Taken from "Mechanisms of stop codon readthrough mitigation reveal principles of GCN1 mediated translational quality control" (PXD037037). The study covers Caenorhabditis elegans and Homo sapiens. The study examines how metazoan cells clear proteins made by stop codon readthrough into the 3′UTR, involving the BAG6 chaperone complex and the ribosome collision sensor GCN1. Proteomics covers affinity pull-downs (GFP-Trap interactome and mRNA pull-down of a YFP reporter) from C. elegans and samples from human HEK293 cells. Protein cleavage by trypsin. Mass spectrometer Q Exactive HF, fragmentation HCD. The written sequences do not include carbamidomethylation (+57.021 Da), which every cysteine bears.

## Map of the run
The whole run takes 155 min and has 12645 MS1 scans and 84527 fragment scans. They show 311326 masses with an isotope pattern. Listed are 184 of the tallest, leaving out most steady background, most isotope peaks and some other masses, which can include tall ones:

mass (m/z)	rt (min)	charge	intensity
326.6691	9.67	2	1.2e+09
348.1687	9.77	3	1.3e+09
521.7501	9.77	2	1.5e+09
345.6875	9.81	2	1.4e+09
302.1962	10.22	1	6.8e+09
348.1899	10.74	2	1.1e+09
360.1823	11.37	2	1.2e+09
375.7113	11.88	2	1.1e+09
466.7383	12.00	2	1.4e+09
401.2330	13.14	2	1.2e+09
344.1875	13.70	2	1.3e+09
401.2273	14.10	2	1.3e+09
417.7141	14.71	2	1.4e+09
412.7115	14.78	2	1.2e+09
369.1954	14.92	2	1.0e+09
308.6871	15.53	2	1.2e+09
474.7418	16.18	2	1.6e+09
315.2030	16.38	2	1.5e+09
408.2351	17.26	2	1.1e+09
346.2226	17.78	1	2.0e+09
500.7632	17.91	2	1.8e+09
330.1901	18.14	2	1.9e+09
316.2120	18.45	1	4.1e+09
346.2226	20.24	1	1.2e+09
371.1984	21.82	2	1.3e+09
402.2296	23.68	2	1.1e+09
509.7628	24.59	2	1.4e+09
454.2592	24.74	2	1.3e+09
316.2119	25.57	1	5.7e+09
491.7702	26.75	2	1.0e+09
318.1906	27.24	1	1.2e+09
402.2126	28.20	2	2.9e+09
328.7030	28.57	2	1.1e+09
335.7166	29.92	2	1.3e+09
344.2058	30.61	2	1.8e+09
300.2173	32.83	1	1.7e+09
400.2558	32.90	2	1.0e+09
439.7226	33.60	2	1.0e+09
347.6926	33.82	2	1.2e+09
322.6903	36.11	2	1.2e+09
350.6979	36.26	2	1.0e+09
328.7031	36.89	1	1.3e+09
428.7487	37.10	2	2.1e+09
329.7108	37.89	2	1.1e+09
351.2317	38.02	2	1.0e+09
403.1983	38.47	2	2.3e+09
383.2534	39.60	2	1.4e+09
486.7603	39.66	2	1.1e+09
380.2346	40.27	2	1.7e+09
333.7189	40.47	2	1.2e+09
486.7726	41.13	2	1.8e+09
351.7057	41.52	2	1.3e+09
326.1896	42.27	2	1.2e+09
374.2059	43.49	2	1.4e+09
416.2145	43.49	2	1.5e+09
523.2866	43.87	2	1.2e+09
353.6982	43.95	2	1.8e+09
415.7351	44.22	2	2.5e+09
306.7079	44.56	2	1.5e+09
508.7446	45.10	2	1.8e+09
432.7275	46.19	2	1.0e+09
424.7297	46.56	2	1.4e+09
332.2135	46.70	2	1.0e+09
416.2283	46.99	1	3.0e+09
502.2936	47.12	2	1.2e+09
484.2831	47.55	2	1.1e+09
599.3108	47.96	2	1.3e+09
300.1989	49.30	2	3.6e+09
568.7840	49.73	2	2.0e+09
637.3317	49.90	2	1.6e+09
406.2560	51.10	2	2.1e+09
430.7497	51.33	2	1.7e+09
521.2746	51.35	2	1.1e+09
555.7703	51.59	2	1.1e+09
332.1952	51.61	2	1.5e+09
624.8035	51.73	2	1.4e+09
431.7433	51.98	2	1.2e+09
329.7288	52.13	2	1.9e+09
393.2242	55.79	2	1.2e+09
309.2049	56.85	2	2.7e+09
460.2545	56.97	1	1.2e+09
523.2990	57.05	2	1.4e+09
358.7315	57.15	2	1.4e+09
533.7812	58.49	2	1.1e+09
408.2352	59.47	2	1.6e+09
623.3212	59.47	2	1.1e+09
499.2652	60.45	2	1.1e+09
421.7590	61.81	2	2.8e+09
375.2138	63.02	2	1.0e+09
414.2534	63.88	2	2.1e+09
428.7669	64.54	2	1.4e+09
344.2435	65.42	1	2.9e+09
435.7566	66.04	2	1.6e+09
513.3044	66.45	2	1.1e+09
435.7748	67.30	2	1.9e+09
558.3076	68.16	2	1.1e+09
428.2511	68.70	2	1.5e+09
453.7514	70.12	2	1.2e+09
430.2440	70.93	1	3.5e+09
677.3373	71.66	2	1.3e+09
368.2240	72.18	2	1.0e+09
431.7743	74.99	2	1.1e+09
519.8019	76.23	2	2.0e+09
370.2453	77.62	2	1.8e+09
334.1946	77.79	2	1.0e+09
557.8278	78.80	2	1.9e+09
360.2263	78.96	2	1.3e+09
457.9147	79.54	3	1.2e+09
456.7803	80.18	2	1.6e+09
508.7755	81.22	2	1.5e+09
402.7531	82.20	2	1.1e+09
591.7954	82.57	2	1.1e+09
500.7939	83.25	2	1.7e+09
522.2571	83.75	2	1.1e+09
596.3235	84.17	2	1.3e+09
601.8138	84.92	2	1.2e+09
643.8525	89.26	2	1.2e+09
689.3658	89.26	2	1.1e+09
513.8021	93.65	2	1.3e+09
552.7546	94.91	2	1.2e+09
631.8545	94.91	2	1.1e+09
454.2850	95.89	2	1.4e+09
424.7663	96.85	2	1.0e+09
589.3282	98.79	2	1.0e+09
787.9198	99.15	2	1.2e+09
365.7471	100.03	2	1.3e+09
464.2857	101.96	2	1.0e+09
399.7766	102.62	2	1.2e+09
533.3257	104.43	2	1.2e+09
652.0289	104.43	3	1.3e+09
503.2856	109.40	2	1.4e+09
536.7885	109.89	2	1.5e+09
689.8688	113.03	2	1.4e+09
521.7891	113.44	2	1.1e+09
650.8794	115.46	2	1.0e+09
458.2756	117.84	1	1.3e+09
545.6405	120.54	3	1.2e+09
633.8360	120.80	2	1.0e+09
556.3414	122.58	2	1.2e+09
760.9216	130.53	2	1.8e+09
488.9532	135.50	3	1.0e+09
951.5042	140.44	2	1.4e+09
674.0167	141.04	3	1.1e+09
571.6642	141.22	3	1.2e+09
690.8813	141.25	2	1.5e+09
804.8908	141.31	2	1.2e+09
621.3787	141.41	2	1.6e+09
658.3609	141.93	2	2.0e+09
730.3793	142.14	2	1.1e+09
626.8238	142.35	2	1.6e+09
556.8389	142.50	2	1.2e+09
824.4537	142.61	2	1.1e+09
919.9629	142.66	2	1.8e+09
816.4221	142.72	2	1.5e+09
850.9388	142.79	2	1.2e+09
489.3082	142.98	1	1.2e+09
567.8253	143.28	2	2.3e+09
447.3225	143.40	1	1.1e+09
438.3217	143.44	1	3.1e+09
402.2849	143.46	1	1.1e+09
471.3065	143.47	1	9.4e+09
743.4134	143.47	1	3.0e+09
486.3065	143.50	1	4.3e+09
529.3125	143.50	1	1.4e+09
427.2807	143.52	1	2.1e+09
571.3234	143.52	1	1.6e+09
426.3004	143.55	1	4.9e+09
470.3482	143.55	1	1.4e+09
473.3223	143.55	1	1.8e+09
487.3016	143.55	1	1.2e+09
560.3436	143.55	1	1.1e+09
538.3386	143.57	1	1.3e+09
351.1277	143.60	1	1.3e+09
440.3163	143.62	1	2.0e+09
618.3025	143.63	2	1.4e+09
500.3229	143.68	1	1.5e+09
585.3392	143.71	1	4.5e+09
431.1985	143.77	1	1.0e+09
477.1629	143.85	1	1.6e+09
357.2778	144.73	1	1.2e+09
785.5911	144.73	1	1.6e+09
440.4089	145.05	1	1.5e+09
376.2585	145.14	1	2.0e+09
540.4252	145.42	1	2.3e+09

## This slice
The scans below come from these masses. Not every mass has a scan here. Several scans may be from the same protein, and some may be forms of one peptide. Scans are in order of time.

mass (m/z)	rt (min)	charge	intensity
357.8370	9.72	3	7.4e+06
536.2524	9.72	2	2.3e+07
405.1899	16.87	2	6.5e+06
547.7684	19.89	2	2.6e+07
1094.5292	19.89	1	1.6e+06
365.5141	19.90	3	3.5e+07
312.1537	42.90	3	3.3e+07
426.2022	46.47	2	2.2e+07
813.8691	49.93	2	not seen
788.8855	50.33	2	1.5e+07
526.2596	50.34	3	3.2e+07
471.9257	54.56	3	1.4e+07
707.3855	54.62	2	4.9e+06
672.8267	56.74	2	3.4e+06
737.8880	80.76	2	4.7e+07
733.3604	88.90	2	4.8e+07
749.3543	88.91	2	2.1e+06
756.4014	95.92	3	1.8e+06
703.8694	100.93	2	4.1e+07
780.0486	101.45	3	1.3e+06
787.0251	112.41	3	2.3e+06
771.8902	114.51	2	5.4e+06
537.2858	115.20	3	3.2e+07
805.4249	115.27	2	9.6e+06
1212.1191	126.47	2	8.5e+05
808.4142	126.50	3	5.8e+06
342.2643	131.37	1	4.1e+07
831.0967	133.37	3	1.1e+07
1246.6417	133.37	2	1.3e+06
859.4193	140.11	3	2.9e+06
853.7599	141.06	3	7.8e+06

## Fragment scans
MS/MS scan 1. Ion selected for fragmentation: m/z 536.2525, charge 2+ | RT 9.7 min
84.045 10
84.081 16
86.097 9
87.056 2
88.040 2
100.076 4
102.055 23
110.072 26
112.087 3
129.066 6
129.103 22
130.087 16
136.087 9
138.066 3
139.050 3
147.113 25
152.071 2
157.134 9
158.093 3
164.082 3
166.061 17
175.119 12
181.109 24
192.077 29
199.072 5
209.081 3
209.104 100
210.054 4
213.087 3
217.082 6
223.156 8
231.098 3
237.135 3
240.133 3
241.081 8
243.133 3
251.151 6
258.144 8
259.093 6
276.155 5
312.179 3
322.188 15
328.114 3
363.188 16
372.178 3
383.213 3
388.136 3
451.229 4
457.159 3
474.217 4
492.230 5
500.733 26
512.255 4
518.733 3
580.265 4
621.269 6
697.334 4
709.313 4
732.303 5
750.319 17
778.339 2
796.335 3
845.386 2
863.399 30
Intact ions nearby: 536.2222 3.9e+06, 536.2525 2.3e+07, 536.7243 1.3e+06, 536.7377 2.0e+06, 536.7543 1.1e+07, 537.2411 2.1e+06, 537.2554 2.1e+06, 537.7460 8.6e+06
First choice: AHIEEESEK
Confidence: high, 99%
Source protein: LDL receptor repeat-containing protein egg-2 (egg-2, Q21629)
Matched peaks:
84.045: imm. E-H2O
84.081: imm. K-NH3
86.097: imm. L/I
102.055: imm. E
110.072: imm. H
129.103: y(1)-H2O
130.087: y(1)-NH3
147.113: y(1)
181.109: a(2)
199.072: ES-H2O internal
209.104: b(2)
217.082: ES internal
223.156: HI-CO internal
231.098: EE-CO internal
241.081: EE-H2O internal
243.133: IE internal
251.151: HI internal
258.144: y(2)-H2O
259.093: EE internal
276.155: y(2)
322.188: b(3)
363.188: y(3)
372.178: IEE internal
388.136: EEE internal
451.229: b(4)
474.217: y(4)-H2O
492.230: y(4)
500.733: y(8)++
621.269: y(5)
709.313: b(6)
732.303: y(6)-H2O
750.319: y(6)
778.339: b(7)-H2O
845.386: y(7)-H2O
863.399: y(7)

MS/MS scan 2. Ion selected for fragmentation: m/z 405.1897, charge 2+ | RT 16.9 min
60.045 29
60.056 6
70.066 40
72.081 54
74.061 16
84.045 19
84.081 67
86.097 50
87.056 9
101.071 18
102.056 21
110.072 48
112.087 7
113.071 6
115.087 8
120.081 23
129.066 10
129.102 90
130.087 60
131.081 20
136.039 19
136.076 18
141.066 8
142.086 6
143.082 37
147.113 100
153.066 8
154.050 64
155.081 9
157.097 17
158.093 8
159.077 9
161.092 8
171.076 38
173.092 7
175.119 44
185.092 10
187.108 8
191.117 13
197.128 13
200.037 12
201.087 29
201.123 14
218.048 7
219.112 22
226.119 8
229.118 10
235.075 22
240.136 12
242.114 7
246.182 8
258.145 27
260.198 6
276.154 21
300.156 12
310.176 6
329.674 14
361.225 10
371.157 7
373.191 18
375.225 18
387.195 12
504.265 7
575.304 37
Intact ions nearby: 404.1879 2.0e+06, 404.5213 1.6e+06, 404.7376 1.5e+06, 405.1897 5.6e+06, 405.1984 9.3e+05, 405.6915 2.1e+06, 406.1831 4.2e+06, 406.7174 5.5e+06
First choice: SM(ox)AEVEK
Confidence: high, 99%
Source protein: Probable glycerol-3-phosphate dehydrogenase 2 (gpdh-2, P34517)
Matched peaks:
60.045: a(1)
72.081: imm. V
84.045: imm. E-H2O
84.081: imm. K-NH3
102.056: imm. E
129.102: y(1)-H2O
130.087: y(1)-NH3
147.113: y(1)
171.076: b(2)-CH4SO
235.075: b(2)
242.114: b(3)-CH4SO
258.145: y(2)-H2O
276.154: y(2)
300.156: AEV internal
371.157: b(4)-CH4SO
373.191: parent-CH4SO++
375.225: y(3)
504.265: y(4)
575.304: y(5)

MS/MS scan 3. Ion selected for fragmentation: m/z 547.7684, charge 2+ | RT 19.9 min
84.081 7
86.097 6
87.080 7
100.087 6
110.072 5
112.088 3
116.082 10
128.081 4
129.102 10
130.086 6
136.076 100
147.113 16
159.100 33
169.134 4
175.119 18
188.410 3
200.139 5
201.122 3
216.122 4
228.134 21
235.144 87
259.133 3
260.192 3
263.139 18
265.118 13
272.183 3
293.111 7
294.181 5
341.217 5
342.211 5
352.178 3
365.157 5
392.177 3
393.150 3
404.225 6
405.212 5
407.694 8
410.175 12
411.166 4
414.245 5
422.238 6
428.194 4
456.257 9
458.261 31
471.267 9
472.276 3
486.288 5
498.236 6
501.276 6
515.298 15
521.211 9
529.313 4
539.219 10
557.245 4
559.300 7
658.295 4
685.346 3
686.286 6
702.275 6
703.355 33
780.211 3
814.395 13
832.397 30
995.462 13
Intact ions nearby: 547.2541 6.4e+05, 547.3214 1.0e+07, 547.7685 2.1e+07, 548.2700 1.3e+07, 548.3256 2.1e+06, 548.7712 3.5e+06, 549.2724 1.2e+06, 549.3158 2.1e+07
First choice: VYEGSHQFK
Confidence: high, 99%
Source protein: Complex I-B14.7 (nduf-11, Q17512)
Matched peaks:
84.081: imm. K-NH3
110.072: imm. H
129.102: y(1)-H2O
130.086: y(1)-NH3
136.076: imm. Y
147.113: y(1)
235.144: a(2)
263.139: b(2)
265.118: YE-CO internal
293.111: YE internal
294.181: y(2)
352.178: y(6)++
392.177: b(3)
405.212: y(3)-NH3
407.694: y(7)-H2O++
410.175: GSHQ internal
411.166: EGSH internal
422.238: y(3)
498.236: y(8)++
559.300: y(4)
685.346: y(6)-H2O
703.355: y(6)
814.395: y(7)-H2O
832.397: y(7)
995.462: y(8)

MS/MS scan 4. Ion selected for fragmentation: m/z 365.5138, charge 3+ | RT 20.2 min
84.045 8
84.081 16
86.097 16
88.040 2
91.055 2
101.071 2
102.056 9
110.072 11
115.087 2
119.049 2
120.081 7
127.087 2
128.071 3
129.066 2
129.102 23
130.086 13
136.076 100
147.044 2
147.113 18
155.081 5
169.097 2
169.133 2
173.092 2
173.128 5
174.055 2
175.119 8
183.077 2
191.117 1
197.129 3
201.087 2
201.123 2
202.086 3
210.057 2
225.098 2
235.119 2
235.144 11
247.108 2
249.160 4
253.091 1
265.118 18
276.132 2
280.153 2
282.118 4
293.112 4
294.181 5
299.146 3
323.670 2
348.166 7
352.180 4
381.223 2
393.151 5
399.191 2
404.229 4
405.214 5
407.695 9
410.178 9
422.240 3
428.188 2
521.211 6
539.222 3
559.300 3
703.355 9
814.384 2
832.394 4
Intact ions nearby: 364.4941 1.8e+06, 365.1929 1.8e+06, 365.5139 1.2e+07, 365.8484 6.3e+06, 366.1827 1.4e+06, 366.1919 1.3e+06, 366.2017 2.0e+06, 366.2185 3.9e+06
The same neutral mass as scan 3, in a different charge state and at about the same time. Shared peaks include that scan's y(1), y(2), y(3), y(4), y(6), y(6)++ and y(7).
First choice: VYEGSHQFK
Confidence: high, 99%
Source protein: Complex I-B14.7 (nduf-11, Q17512)
Matched peaks:
84.045: imm. E-H2O
84.081: imm. K-NH3
101.071: imm. Q
102.056: imm. E
110.072: imm. H
120.081: imm. F
129.102: y(1)-H2O
130.086: y(1)-NH3
136.076: imm. Y
147.113: y(1)
225.098: SH internal
235.144: a(2)
265.118: YE-CO internal
276.132: QF internal
280.153: y(4)++
282.118: GSH internal
293.112: YE internal
294.181: y(2)
323.670: y(5)++
352.180: y(6)++
404.229: y(3)-H2O
405.214: y(3)-NH3
407.695: y(7)-H2O++
410.178: GSHQ internal
422.240: y(3)
559.300: y(4)
703.355: y(6)
814.384: y(7)-H2O
832.394: y(7)

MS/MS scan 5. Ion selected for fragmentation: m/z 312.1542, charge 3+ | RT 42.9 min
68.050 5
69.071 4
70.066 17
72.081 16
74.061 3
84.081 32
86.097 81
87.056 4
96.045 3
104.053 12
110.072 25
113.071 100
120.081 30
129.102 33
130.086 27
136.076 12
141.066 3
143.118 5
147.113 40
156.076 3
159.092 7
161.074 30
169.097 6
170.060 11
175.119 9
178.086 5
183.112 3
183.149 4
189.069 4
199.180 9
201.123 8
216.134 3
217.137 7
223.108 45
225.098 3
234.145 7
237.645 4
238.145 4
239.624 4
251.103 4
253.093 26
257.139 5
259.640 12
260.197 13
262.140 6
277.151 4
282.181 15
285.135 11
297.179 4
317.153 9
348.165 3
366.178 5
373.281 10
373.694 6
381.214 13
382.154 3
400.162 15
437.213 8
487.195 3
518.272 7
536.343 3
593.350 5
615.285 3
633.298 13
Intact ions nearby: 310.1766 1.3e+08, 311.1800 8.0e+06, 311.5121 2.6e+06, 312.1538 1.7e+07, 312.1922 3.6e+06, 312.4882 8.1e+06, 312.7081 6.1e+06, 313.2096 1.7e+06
First choice: GMIDHFSK
Confidence: high, 99%
Source protein: Peroxisomal catalase 1 (ctl-2, Q27487)
Matched peaks:
74.061: y(1)++
84.081: imm. K-NH3
86.097: imm. L/I
104.053: imm. M
110.072: imm. H
120.081: imm. F
129.102: y(1)-H2O
130.086: y(1)-NH3
147.113: y(1)
161.074: a(2)
189.069: b(2)
216.134: y(2)-H2O
234.145: y(2)
259.640: y(4)++
317.153: y(5)++
366.178: IDH internal
373.694: y(6)++
381.214: y(3)
400.162: DHF internal
487.195: DHFS internal
518.272: y(4)
615.285: y(5)-H2O
633.298: y(5)

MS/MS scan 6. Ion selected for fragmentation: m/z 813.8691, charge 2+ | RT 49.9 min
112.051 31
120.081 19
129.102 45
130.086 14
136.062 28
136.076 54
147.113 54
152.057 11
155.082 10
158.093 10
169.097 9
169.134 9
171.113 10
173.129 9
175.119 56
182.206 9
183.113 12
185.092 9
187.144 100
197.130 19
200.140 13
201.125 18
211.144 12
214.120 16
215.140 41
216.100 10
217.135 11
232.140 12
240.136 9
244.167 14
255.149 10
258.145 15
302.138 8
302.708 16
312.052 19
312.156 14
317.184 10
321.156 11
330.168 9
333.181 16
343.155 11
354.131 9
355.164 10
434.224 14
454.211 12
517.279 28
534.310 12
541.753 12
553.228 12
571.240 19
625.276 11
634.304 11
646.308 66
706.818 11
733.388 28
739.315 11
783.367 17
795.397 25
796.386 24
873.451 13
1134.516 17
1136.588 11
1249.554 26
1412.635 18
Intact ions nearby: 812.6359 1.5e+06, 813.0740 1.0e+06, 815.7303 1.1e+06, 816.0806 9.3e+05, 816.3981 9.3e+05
First choice: TLYDSTYHPDTGEK
Confidence: high, 99%
Source protein: Sideroflexin-1.1 (sfxn-1.1, Q09201)
Matched peaks:
129.102: y(1)-H2O
130.086: y(1)-NH3
136.076: imm. Y
147.113: y(1)
187.144: a(2)
197.130: b(2)-H2O
215.140: b(2)
258.145: y(2)-H2O
333.181: y(3)
434.224: y(4)
625.276: y(11)++
646.308: y(6)
706.818: y(12)++
783.367: y(7)
1134.516: y(10)
1249.554: y(11)

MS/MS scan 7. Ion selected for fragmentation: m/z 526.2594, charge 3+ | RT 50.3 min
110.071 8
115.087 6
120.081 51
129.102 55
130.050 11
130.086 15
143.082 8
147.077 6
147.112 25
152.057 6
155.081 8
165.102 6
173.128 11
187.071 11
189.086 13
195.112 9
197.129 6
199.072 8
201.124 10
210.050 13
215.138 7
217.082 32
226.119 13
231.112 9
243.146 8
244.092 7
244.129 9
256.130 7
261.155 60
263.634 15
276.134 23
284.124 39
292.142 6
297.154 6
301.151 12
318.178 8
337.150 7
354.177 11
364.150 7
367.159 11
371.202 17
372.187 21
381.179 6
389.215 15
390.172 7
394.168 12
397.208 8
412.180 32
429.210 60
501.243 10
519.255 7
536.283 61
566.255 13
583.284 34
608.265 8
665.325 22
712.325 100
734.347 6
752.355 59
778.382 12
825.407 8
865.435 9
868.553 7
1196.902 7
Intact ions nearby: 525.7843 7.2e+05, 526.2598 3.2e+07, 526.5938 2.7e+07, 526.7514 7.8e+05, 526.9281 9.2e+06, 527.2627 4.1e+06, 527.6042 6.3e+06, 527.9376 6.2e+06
First choice: KGDQPGELSEFQNK
Confidence: high, 99%
Source protein: Complex I-B14.7 (nduf-11, Q17512)
Matched peaks:
120.081: imm. F
129.102: y(1)-H2O
130.086: y(1)-NH3
147.112: y(1)
155.081: PG internal
173.128: LS-CO internal
187.071: GE internal
189.086: SE-CO internal
195.112: y(3)++
199.072: SE-H2O internal
201.124: LS internal
217.082: SE internal
226.119: QP internal
243.146: y(2)-H2O
244.092: DQ internal
244.129: y(2)-NH3
261.155: y(2)
263.634: b(5)++
276.134: FQ internal
284.124: b(3)-NH3
292.142: b(6)++
301.151: b(3)
364.150: SEF internal
371.202: y(3)-H2O
372.187: y(3)-NH3
389.215: y(3)
397.208: PGEL internal
412.180: b(4)-NH3
429.210: b(4)
519.255: y(4)-NH3
536.283: y(4)
566.255: b(6)-NH3
583.284: b(6)
665.325: y(5)
712.325: b(7)
734.347: y(6)-H2O
752.355: y(6)
825.407: b(8)
865.435: y(7)

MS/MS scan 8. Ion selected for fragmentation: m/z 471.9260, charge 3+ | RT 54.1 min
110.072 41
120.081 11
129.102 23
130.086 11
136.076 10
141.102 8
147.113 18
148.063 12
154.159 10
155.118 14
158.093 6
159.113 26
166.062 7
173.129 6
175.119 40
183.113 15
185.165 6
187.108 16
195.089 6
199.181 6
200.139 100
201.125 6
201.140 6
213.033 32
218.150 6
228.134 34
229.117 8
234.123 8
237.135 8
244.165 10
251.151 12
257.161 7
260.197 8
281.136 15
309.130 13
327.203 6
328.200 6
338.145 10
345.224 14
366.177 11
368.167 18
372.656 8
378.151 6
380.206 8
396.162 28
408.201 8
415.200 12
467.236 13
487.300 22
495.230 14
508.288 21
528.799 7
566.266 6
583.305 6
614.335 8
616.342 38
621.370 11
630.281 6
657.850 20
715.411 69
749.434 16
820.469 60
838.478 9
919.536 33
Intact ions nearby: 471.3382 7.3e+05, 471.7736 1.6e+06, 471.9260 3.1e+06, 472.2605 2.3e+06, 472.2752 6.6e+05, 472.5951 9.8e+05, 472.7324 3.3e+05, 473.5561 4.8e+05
First choice: VSGGGHVAQIYAVR
Confidence: high, 99%
Source protein: Small ribosomal subunit protein uS9 (rps-16, Q22054)
Matched peaks:
110.072: imm. H
136.076: imm. Y
158.093: y(1)-NH3
159.113: a(2)
175.119: y(1)
187.108: b(2)
257.161: y(2)-NH3
309.130: GGGH internal
328.200: y(3)-NH3
345.224: y(3)
467.236: a(6)
495.230: b(6)
508.288: y(4)
528.799: y(9)++
614.335: y(12)++
621.370: y(5)
657.850: y(13)++
749.434: y(6)
820.469: y(7)
919.536: y(8)

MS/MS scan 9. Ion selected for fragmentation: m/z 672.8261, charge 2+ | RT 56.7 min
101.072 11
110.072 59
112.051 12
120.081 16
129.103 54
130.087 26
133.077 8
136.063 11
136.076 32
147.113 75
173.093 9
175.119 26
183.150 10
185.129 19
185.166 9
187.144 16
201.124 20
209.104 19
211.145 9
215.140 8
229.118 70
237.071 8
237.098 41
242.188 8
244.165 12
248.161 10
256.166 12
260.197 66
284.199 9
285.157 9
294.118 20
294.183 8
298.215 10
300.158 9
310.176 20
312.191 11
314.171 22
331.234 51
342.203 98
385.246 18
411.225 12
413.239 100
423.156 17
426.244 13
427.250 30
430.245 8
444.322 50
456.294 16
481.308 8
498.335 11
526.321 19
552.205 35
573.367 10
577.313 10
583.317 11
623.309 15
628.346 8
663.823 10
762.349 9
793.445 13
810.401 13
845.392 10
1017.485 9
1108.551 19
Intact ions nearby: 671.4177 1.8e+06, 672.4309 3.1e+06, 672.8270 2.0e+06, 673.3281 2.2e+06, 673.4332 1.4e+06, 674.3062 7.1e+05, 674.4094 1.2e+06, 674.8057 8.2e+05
First choice: (ac)-GHGEEPLTATYK
Confidence: high, 99%
Source protein: Complex I-B14.7 (nduf-11, Q17512)
Matched peaks:
110.072: imm. H
129.103: y(1)-H2O
130.087: y(1)-NH3
136.076: imm. Y
147.113: y(1)
209.104: a(2)
237.098: b(2)
294.118: b(3)
294.183: PLT-H2O internal
310.176: y(2)
312.191: PLT internal
411.225: y(3)
552.205: b(5)
623.309: y(11)++
663.823: parent-H2O++
762.349: b(7)
793.445: y(7)
1108.551: y(10)

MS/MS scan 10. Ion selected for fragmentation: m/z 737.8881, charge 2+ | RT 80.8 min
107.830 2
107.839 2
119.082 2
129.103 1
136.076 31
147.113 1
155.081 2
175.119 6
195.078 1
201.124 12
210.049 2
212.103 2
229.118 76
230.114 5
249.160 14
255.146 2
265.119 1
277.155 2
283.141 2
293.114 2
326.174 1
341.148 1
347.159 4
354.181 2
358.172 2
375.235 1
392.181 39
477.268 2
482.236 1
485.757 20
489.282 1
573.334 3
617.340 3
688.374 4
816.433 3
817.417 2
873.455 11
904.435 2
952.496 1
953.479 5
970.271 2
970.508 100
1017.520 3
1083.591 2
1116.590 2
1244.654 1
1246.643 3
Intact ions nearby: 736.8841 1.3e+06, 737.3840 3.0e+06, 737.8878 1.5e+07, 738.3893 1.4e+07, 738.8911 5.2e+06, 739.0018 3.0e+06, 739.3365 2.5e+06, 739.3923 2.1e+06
First choice: VEYIPGGAAQNSLR
Confidence: high, 99%
Source protein: Adenosine kinase (adk-1, Q93934)
Matched peaks:
136.076: imm. Y
155.081: PG internal
175.119: y(1)
201.124: a(2)
212.103: PGG internal
229.118: b(2)
249.160: YI-CO internal
265.119: EY-CO internal
277.155: YI internal
283.141: PGGA internal
293.114: EY internal
375.235: y(3)
392.181: b(3)
482.236: PGGAAQ internal
485.757: y(10)++
489.282: y(4)
617.340: y(5)
688.374: y(6)
816.433: y(8)
873.455: y(9)
952.496: y(10)-H2O
953.479: y(10)-NH3
970.508: y(10)
1083.591: y(11)
1246.643: y(12)

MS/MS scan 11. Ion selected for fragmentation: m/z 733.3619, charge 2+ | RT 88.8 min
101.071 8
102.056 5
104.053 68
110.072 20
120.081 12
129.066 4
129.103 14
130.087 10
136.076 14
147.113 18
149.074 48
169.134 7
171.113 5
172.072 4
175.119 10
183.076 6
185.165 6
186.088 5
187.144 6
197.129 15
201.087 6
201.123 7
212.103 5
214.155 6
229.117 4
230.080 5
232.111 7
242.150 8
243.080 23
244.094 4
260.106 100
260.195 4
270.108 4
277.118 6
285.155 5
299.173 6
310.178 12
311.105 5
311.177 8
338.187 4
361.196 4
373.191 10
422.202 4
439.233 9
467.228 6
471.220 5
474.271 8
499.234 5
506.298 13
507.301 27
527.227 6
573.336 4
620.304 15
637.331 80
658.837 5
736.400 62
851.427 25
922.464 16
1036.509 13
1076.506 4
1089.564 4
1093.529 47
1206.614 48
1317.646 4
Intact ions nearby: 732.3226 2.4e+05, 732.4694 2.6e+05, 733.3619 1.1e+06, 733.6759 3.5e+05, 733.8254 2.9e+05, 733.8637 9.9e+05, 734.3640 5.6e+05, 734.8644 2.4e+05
First choice: MQLGNADVPTTRY
Confidence: high, 99%
Source protein: Complex I-B14.7 (nduf-11, Q17512)
Matched peaks:
101.071: imm. Q
104.053: imm. M
136.076: imm. Y
169.134: VP-CO internal
171.113: LG internal
172.072: GN internal
186.088: NA internal
197.129: VP internal
214.155: QL-CO internal
232.111: a(2)
242.150: QL internal
243.080: b(2)-NH3
260.106: b(2)
285.155: LGN internal
299.173: QLG internal
338.187: y(2)
373.191: b(3)
422.202: y(3)-NH3
439.233: y(3)
527.227: b(5)-NH3
620.304: y(5)-NH3
637.331: y(5)
658.837: y(12)-H2O++
736.400: y(6)
851.427: y(7)
922.464: y(8)
1036.509: y(9)
1076.506: y(10)-NH3
1093.529: y(10)
1206.614: y(11)
1317.646: y(12)-NH3

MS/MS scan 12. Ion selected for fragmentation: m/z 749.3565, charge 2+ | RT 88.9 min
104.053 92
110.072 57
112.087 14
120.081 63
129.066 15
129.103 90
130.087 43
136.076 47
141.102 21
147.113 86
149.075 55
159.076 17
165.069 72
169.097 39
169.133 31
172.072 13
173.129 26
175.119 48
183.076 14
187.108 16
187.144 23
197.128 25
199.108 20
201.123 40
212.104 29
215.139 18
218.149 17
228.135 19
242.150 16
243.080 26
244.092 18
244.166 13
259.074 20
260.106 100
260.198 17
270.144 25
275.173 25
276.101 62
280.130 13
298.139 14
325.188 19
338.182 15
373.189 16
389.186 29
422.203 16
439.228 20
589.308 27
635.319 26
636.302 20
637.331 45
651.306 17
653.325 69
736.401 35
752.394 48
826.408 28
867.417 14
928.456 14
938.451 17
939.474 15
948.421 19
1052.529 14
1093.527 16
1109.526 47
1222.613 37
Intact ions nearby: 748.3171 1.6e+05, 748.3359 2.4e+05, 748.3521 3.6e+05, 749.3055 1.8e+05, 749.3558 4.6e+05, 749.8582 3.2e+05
First choice: M(ox)QLGNADVP(ox)TTRY
Confidence: medium, 75%
Could also be: anything else (very low, 25%)
Source protein: Complex I-B14.7 (nduf-11, Q17512), if the peptide is right
Matched peaks:
104.053: imm. M
112.087: imm. R-NH3
136.076: imm. Y
212.104: b(2)-CH4SO
259.074: b(2)-NH3
276.101: b(2)
325.188: b(3)-CH4SO
338.182: y(2)
389.186: b(3)
422.203: y(3)-NH3
439.228: y(3)
635.319: y(5)-H2O
636.302: y(5)-NH3
653.325: y(5)
752.394: y(6)
867.417: y(7)
938.451: y(8)
1109.526: y(10)
1222.613: y(11)

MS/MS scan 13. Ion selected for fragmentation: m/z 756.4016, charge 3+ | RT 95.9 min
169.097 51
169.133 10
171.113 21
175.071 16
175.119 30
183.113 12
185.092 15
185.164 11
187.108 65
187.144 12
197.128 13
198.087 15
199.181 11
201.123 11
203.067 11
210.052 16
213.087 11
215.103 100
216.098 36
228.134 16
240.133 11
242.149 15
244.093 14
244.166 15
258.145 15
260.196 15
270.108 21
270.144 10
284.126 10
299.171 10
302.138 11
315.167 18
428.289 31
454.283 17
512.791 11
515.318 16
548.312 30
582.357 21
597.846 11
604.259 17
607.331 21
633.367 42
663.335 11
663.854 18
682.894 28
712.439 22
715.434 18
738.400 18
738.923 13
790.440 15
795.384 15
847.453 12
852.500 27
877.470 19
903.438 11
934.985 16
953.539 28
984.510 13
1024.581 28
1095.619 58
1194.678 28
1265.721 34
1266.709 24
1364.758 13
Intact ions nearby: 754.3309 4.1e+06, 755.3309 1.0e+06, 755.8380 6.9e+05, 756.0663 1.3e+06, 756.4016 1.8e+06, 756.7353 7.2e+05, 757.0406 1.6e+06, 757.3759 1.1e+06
First choice: no confident match

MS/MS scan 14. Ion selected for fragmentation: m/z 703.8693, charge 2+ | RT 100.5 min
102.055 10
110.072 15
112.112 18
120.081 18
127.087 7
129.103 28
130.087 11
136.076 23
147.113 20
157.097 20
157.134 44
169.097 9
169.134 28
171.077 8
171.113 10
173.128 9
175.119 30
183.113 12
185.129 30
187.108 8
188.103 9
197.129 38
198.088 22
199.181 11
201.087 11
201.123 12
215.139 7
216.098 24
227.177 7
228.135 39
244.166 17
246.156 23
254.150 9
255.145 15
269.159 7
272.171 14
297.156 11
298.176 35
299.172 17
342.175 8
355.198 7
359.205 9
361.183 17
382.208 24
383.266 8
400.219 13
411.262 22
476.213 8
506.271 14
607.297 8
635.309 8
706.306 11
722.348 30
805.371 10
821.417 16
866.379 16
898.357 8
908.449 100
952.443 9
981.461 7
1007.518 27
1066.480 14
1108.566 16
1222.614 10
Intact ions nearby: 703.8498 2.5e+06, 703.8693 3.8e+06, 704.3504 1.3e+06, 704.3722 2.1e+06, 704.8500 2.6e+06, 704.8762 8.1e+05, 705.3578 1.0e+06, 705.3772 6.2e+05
First choice: ALNTVSVSEFSPR
Confidence: high, 99%
Source protein: Complex I-B14.7 (nduf-11, Q17512)
Matched peaks:
102.055: imm. E
120.081: imm. F
157.134: a(2)
175.119: y(1)
185.129: b(2)
255.145: y(2)-NH3
272.171: y(2)
299.172: b(3)
342.175: y(3)-NH3
359.205: y(3)
382.208: b(4)-H2O
400.219: b(4)
506.271: y(4)
722.348: y(6)
821.417: y(7)
908.449: y(8)
1007.518: y(9)
1108.566: y(10)
1222.614: y(11)

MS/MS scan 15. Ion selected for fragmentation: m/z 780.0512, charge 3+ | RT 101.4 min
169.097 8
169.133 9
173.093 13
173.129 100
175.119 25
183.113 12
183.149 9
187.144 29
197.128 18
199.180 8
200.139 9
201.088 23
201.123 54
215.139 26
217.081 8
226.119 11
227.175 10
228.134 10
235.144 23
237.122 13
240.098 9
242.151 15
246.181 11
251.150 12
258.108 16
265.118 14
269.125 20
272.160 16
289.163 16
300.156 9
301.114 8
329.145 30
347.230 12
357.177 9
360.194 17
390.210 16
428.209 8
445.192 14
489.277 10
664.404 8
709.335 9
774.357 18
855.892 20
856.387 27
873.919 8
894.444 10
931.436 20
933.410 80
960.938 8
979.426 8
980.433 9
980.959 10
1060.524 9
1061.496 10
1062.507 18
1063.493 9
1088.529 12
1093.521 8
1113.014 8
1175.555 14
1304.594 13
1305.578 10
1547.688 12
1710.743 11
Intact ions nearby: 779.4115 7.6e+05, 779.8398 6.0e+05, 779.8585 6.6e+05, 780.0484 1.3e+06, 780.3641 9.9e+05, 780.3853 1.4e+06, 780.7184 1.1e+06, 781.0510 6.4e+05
First choice: ITYVDSELLENKPGMEEQSR
Confidence: high, 99%
Source protein: CTP synthase (ctps-1, A0A8S4QD99)
Matched peaks:
175.119: y(1)
187.144: a(2)
197.128: b(2)-H2O
215.139: b(2)
357.177: LEN internal
360.194: b(3)-H2O
390.210: y(3)
445.192: DSEL internal
709.335: y(12)++
774.357: parent-NH3+++
873.919: y(15)++
931.436: y(16)++
933.410: y(8)
980.959: y(17)++
1061.496: y(9)
1062.507: y(18)++
1113.014: y(19)++
1175.555: y(10)
1304.594: y(11)

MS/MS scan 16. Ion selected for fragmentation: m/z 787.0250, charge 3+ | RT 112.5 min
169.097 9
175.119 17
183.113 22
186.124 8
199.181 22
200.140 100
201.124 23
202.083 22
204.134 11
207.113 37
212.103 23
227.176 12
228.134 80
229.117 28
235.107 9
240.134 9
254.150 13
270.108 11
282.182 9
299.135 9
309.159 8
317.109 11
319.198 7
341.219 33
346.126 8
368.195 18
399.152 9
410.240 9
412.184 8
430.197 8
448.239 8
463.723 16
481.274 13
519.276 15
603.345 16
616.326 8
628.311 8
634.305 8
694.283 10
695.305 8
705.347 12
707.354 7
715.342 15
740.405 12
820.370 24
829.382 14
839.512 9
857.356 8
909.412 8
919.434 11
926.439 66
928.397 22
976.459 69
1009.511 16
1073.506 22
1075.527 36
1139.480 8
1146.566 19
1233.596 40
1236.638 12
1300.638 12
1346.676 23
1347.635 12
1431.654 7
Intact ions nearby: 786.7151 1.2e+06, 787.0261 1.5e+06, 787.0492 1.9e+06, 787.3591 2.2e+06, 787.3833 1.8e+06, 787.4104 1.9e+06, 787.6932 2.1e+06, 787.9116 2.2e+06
First choice: AYDNQQHAPNFFPNSFNYGK
Confidence: high, 99%
Source protein: Peroxisomal catalase 1 (ctl-2, Q27487)
Matched peaks:
186.124: y(2)-H2O
204.134: y(2)
207.113: a(2)
235.107: b(2)
299.135: PNS internal
463.723: y(8)++
628.311: y(5)
715.342: y(6)
829.382: y(7)
857.356: b(7)
909.412: y(8)-NH3
926.439: y(8)
928.397: b(8)
1073.506: y(9)
1139.480: b(10)
1431.654: y(12)

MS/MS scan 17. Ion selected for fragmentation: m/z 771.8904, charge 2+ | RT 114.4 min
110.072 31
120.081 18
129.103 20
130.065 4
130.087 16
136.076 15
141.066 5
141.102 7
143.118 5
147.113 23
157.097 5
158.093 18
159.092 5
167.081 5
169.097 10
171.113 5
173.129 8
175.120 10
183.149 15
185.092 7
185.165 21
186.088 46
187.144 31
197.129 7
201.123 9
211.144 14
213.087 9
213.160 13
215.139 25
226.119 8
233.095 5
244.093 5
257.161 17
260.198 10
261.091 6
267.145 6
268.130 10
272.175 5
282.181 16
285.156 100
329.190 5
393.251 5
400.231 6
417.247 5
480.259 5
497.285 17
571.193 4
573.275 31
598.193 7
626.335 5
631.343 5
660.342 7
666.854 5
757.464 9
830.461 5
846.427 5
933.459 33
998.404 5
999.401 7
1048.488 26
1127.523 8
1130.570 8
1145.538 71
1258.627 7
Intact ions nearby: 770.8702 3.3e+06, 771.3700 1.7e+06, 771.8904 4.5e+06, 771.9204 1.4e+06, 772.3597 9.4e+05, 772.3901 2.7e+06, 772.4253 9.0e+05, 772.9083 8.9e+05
First choice: NAVLPN(deam)SWYPAGPR
Confidence: high, 99%
Source protein: Complex I-B14.7 (nduf-11, Q17512)
Matched peaks:
136.076: imm. Y
141.102: PA-CO internal
143.118: AV-CO internal
158.093: a(2)
159.092: imm. W
169.097: PA internal
171.113: AV internal
175.120: y(1)
183.149: LP-CO internal
185.092: PN(deam)-CO internal
185.165: VL-CO internal
186.088: b(2)
211.144: LP internal
213.087: PN(deam) internal
213.160: VL internal
226.119: PAG internal
257.161: a(3)
267.145: b(3)-H2O
268.130: b(3)-NH3
272.175: y(2)
285.156: b(3)
329.190: y(3)
400.231: y(4)
480.259: y(5)-NH3
497.285: y(5)
573.275: y(10)++
660.342: y(6)
846.427: y(7)
933.459: y(8)
1048.488: y(9)
1127.523: y(10)-H2O
1145.538: y(10)
1258.627: y(11)

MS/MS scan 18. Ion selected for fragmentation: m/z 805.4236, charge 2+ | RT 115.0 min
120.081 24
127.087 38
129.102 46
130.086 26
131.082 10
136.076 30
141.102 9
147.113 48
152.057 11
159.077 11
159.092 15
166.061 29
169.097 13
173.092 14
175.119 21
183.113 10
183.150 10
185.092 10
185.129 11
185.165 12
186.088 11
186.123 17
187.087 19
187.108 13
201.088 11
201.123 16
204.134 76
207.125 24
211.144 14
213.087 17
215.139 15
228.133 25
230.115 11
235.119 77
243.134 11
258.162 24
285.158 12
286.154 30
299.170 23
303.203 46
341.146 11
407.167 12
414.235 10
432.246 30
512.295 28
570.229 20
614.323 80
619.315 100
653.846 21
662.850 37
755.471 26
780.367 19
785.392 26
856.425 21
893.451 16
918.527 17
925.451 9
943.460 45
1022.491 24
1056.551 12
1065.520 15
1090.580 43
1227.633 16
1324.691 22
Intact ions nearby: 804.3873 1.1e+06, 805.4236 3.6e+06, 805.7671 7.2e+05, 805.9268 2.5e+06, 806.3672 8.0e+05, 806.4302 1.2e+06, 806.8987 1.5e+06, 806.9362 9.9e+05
First choice: VWPHGDYPLIEVGK
Confidence: high, 99%
Source protein: Peroxisomal catalase 1 (ctl-2, Q27487) (or a close relative)
Matched peaks:
129.102: y(1)-H2O
130.086: y(1)-NH3
136.076: imm. Y
147.113: y(1)
159.092: imm. W
183.150: PL-CO internal
186.123: y(2)-H2O
187.108: y(2)-NH3
204.134: y(2)
207.125: PH-CO internal
211.144: PL internal
215.139: IE-CO internal
235.119: PH internal
243.134: IE internal
258.162: a(2)
286.154: b(2)
303.203: y(3)
407.167: PHGD internal
414.235: y(4)-H2O
432.246: y(4)
570.229: PHGDY internal
614.323: y(11)++
653.846: y(12)-H2O++
662.850: y(12)++
755.471: y(7)
918.527: y(8)
1065.520: b(9)
1090.580: y(10)
1227.633: y(11)
1324.691: y(12)

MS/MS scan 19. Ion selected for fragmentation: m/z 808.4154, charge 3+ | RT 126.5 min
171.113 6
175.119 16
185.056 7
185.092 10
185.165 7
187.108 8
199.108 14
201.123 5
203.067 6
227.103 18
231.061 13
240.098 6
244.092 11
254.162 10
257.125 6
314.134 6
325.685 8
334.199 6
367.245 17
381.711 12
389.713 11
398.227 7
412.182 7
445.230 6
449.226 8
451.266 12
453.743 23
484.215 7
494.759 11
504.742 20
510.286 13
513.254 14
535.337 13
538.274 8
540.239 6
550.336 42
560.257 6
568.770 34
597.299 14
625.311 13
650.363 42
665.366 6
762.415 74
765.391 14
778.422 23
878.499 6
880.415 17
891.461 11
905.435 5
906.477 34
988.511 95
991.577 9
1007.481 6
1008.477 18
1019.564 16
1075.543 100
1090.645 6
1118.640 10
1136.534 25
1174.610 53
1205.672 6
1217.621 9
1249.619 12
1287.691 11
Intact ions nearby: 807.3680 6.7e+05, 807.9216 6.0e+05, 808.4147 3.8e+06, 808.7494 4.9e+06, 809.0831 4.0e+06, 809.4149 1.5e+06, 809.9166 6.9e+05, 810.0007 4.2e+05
First choice: DDPRLPADQQLVSPEPDVYIR
Confidence: high, 99%
Source protein: Protein phosphatase ppm-1.A (ppm-1.A, Q19775)
Matched peaks:
175.119: y(1)
185.092: SP internal
187.108: VS internal
199.108: PE-CO internal
203.067: a(2)
227.103: PE internal
231.061: b(2)
244.092: DQ internal
254.162: PR internal
257.125: QQ internal
314.134: SPE internal
367.245: PRL internal
381.711: y(6)++
412.182: PADQ internal
451.266: y(3)
484.215: b(4)
494.759: y(8)++
504.742: b(9)++
535.337: PRLPA internal
538.274: y(9)++
540.239: PADQQ internal
550.336: y(4)
560.257: b(10)-NH3++
568.770: b(10)++
597.299: b(5)
625.311: b(11)++
650.363: PRLPAD internal
665.366: y(5)
762.415: y(6)
765.391: b(7)
880.415: b(8)
891.461: y(7)
988.511: y(8)
1008.477: b(9)
1075.543: y(9)
1136.534: b(10)
1174.610: y(10)
1249.619: b(11)
1287.691: y(11)

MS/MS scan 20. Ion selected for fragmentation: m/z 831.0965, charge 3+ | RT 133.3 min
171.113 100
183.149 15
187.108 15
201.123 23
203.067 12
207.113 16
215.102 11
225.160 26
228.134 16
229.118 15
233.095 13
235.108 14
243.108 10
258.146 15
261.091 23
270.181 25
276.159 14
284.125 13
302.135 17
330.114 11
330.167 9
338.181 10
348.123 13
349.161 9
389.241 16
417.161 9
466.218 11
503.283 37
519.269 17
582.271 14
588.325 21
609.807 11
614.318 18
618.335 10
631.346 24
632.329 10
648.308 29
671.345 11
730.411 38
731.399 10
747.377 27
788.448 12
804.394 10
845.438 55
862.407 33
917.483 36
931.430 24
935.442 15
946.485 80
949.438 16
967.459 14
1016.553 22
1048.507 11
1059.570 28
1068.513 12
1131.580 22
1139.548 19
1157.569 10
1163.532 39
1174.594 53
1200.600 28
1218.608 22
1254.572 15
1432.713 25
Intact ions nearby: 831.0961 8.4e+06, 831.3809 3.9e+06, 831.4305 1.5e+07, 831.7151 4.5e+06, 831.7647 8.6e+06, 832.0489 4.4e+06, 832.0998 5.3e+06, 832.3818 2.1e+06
First choice: VAVPNHGLEVDSVDLTDVQNLEK
Confidence: high, 99%
Source protein: Putative cystathionine gamma-lyase 2 (cth-2, P55216)
Matched peaks:
171.113: b(2)
187.108: SV internal
201.123: EV-CO internal
203.067: DS internal
215.102: VD internal
228.134: VQ internal
229.118: EV internal
243.108: QN internal
258.146: y(2)-H2O
270.181: b(3)
276.159: y(2)
284.125: VDS-H2O internal
302.135: VDS internal
330.167: DLT internal
338.181: b(7)++
349.161: PNH internal
389.241: y(3)
417.161: DSVD internal
503.283: y(4)
519.269: PNHGL internal
609.807: b(12)++
614.318: y(5)-NH3
618.335: b(6)
631.346: y(5)
648.308: PNHGLE internal
730.411: y(6)
788.448: b(8)
845.438: y(7)
917.483: b(9)
946.485: y(8)
1016.553: b(10)
1059.570: y(9)
1131.580: b(11)
1157.569: y(10)-NH3
1174.594: y(10)
1200.600: b(12)-H2O
1218.608: b(12)
1432.713: b(14)
Another precursor seems to contribute: MESFQPLGNSFDATYTDHIYR, charge 3, m/z 831.38; its peaks: b(2) 261.091, b(3) 348.123, y(4) 588.325, y(7) 967.459, y(8) 1068.513, y(9) 1139.548, y(10) 1254.572

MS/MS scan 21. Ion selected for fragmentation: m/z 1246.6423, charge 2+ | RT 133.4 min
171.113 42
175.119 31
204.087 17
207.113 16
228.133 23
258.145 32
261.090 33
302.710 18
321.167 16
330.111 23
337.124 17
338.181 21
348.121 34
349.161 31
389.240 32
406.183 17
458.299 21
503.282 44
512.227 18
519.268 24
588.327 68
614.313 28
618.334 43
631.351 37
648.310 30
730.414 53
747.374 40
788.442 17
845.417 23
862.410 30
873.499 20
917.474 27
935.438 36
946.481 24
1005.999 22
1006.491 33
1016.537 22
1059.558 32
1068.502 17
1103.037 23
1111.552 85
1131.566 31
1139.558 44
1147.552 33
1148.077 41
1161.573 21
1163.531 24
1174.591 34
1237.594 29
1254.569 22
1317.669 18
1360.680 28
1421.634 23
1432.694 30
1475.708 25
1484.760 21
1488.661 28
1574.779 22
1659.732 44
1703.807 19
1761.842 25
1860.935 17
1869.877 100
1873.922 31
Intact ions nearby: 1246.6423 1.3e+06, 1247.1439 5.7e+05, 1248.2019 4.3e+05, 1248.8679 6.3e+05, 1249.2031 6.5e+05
First choice: VAVPNHGLEVDSVDLTDVQNLEK isolated at M+1
Confidence: high, 99%
Source protein: Putative cystathionine gamma-lyase 2 (cth-2, P55216)
Matched peaks:
171.113: b(2)
228.133: VQ internal
258.145: y(2)-H2O
349.161: PNH internal
389.240: y(3)
406.183: PNHG internal
503.282: y(4)
519.268: PNHGL internal
614.313: y(5)-NH3
618.334: b(6)
631.351: y(5)
648.310: PNHGLE internal
730.414: y(6)
788.442: b(8)
845.417: y(7)
917.474: b(9)
946.481: y(8)
1005.999: y(18)++
1016.537: b(10)
1059.558: y(9)
1103.037: y(20)-NH3++
1111.552: y(20)++
1131.566: b(11)
1174.591: y(10)
1237.594: parent-NH3++
1317.669: b(13)
1360.680: y(12)
1432.694: b(14)
1475.708: y(13)
1574.779: y(14)
1703.807: y(15)
1761.842: b(17)
1860.935: b(18)
1873.922: y(17)

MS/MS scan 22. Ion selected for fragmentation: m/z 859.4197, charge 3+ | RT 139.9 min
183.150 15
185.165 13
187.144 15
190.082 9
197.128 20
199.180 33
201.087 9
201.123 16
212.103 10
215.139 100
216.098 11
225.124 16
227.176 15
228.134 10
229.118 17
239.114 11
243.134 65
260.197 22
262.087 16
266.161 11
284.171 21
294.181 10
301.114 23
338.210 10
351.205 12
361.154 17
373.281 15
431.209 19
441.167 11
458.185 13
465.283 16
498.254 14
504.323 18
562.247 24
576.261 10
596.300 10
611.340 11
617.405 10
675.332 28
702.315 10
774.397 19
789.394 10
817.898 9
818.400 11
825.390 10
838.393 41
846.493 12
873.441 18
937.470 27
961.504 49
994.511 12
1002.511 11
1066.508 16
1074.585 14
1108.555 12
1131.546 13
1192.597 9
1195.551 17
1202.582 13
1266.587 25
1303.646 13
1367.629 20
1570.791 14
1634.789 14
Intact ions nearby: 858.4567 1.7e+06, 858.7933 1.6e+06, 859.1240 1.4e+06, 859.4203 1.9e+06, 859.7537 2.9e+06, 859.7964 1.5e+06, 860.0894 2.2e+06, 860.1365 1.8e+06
First choice: ELLN(deam)GQSAQGPLTAEEVYLMM(ox)HK
Confidence: fairly high, 90%
Source protein: Probable glycerol-3-phosphate dehydrogenase 2 (gpdh-2, P34517)
Matched peaks:
199.180: LL-CO internal
201.087: AE internal
201.123: LN(deam)-CO internal
215.139: a(2)
216.098: QS internal
225.124: b(2)-H2O
227.176: LL internal
229.118: LN(deam) internal
243.134: b(2)
266.161: y(2)-H2O
284.171: y(2)
301.114: N(deam)GQ internal
338.210: b(3)-H2O
431.209: y(3)
562.247: y(4)
675.332: y(5)
774.397: y(6)-CH4SO
789.394: y(13)++
817.898: y(14)++
818.400: y(14)++ 13C
838.393: y(6)
937.470: y(7)
1002.511: y(8)-CH4SO
1066.508: y(8)
1131.546: y(9)-CH4SO
1192.597: b(12)-NH3
1195.551: y(9)
1202.582: y(10)-CH4SO
1266.587: y(10)
1367.629: y(11)
1570.791: y(14)-CH4SO
1634.789: y(14)

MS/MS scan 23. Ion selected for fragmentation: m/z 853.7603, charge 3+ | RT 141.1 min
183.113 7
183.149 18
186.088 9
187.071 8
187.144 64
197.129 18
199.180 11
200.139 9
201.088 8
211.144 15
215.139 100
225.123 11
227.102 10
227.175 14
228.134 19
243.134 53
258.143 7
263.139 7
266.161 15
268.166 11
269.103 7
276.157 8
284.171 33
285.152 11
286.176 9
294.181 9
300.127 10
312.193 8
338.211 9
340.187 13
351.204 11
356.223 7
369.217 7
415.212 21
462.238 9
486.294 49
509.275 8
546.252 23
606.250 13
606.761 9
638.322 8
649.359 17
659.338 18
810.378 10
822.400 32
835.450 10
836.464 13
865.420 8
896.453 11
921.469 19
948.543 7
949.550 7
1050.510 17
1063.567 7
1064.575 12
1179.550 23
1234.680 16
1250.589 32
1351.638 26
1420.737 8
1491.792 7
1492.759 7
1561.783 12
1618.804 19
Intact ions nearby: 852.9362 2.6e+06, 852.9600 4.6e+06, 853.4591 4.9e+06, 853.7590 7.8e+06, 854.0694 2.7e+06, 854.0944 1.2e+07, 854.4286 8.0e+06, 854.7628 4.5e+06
First choice: ELLNGQSAQGPLTAEEVYLMMHK
Confidence: high, 99%
Source protein: Probable glycerol-3-phosphate dehydrogenase 2 (gpdh-2, P34517)
Matched peaks:
183.149: PL-CO internal
186.088: GQ internal
199.180: LL-CO internal
200.139: LN-CO internal
201.088: AE internal
211.144: PL internal
215.139: a(2)
225.123: b(2)-H2O
227.175: LL internal
228.134: LN internal
243.134: b(2)
263.139: VY internal
266.161: y(2)-H2O
268.166: GPL internal
284.171: y(2)
294.181: PLT-H2O internal
312.193: PLT internal
338.211: b(3)-H2O
415.212: y(3)
509.275: b(5)-H2O
546.252: y(4)
659.338: y(5)
822.400: y(6)
865.420: y(15)-NH3++
921.469: y(7)
1050.510: y(8)
1179.550: y(9)
1250.589: y(10)
1351.638: y(11)
1561.783: y(13)
1618.804: y(14)
Another precursor seems to contribute: TLANAGLDLSVYPLEK, charge 2, m/z 852.47; its peaks: y(2) 276.157, b(3) 286.176, y(4) 486.294, y(5) 649.359, y(8) 948.543, y(9) 1063.567

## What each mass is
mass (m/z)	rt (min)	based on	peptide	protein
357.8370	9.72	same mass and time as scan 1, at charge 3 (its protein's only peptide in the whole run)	AHIEEESEK	egg-2 (rests on one peptide)
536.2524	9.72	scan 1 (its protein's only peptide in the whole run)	AHIEEESEK	egg-2 (rests on one peptide)
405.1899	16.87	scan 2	SM(ox)AEVEK	gpdh-2
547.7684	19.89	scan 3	VYEGSHQFK	nduf-11
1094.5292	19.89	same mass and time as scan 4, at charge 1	VYEGSHQFK	nduf-11
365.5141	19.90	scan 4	VYEGSHQFK	nduf-11
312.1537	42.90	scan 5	GMIDHFSK	ctl-2
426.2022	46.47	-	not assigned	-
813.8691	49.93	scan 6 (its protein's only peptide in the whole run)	TLYDSTYHPDTGEK	sfxn-1.1 (rests on one peptide)
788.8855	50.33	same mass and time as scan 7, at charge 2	KGDQPGELSEFQNK	nduf-11
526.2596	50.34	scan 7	KGDQPGELSEFQNK	nduf-11
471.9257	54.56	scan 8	VSGGGHVAQIYAVR	rps-16
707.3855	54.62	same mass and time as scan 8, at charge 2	VSGGGHVAQIYAVR	rps-16
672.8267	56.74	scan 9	(ac)-GHGEEPLTATYK	nduf-11
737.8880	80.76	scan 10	VEYIPGGAAQNSLR	adk-1
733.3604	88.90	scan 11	MQLGNADVPTTRY	nduf-11
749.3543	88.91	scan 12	M(ox)QLGNADVP(ox)TTRY (uncertain)	nduf-11, if the peptide is right
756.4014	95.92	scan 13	not assigned	-
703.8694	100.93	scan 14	ALNTVSVSEFSPR	nduf-11
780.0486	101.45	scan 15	ITYVDSELLENKPGMEEQSR	ctps-1
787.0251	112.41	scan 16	AYDNQQHAPNFFPNSFNYGK	ctl-2
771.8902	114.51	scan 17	NAVLPN(deam)SWYPAGPR	nduf-11
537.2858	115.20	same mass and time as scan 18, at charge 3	VWPHGDYPLIEVGK	ctl-2 (or a close relative)
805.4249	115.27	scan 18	VWPHGDYPLIEVGK	ctl-2 (or a close relative)
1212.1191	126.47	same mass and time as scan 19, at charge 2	DDPRLPADQQLVSPEPDVYIR	ppm-1.A
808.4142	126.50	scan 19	DDPRLPADQQLVSPEPDVYIR	ppm-1.A
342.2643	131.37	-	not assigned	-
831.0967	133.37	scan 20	VAVPNHGLEVDSVDLTDVQNLEK	cth-2
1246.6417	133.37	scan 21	VAVPNHGLEVDSVDLTDVQNLEK isolated at M+1	cth-2
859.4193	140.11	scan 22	ELLN(deam)GQSAQGPLTAEEVYLMM(ox)HK	gpdh-2
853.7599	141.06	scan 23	ELLNGQSAQGPLTAEEVYLMMHK	gpdh-2

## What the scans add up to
- Scans 2, 22 and 23: 2 peptides of Probable glycerol-3-phosphate dehydrogenase 2 (gpdh-2, P34517). These scans cover residues 326-355 of its 392 residues.
- Scans 3, 4, 7, 9, 11, 14 and 17: 6 peptides of Complex I-B14.7 (nduf-11, Q17512). These scans cover residues 2-13, 92-114, 149-162, 197-209 and 315-327 of its 327 residues. Scan 12 may belong here too.
- Scans 5, 16 and 18: 3 peptides of Peroxisomal catalase 1 (ctl-2, Q27487). These scans cover residues 298-311, 389-408 and 472-479 of its 500 residues. 1 of the peptides could also come from a close relative.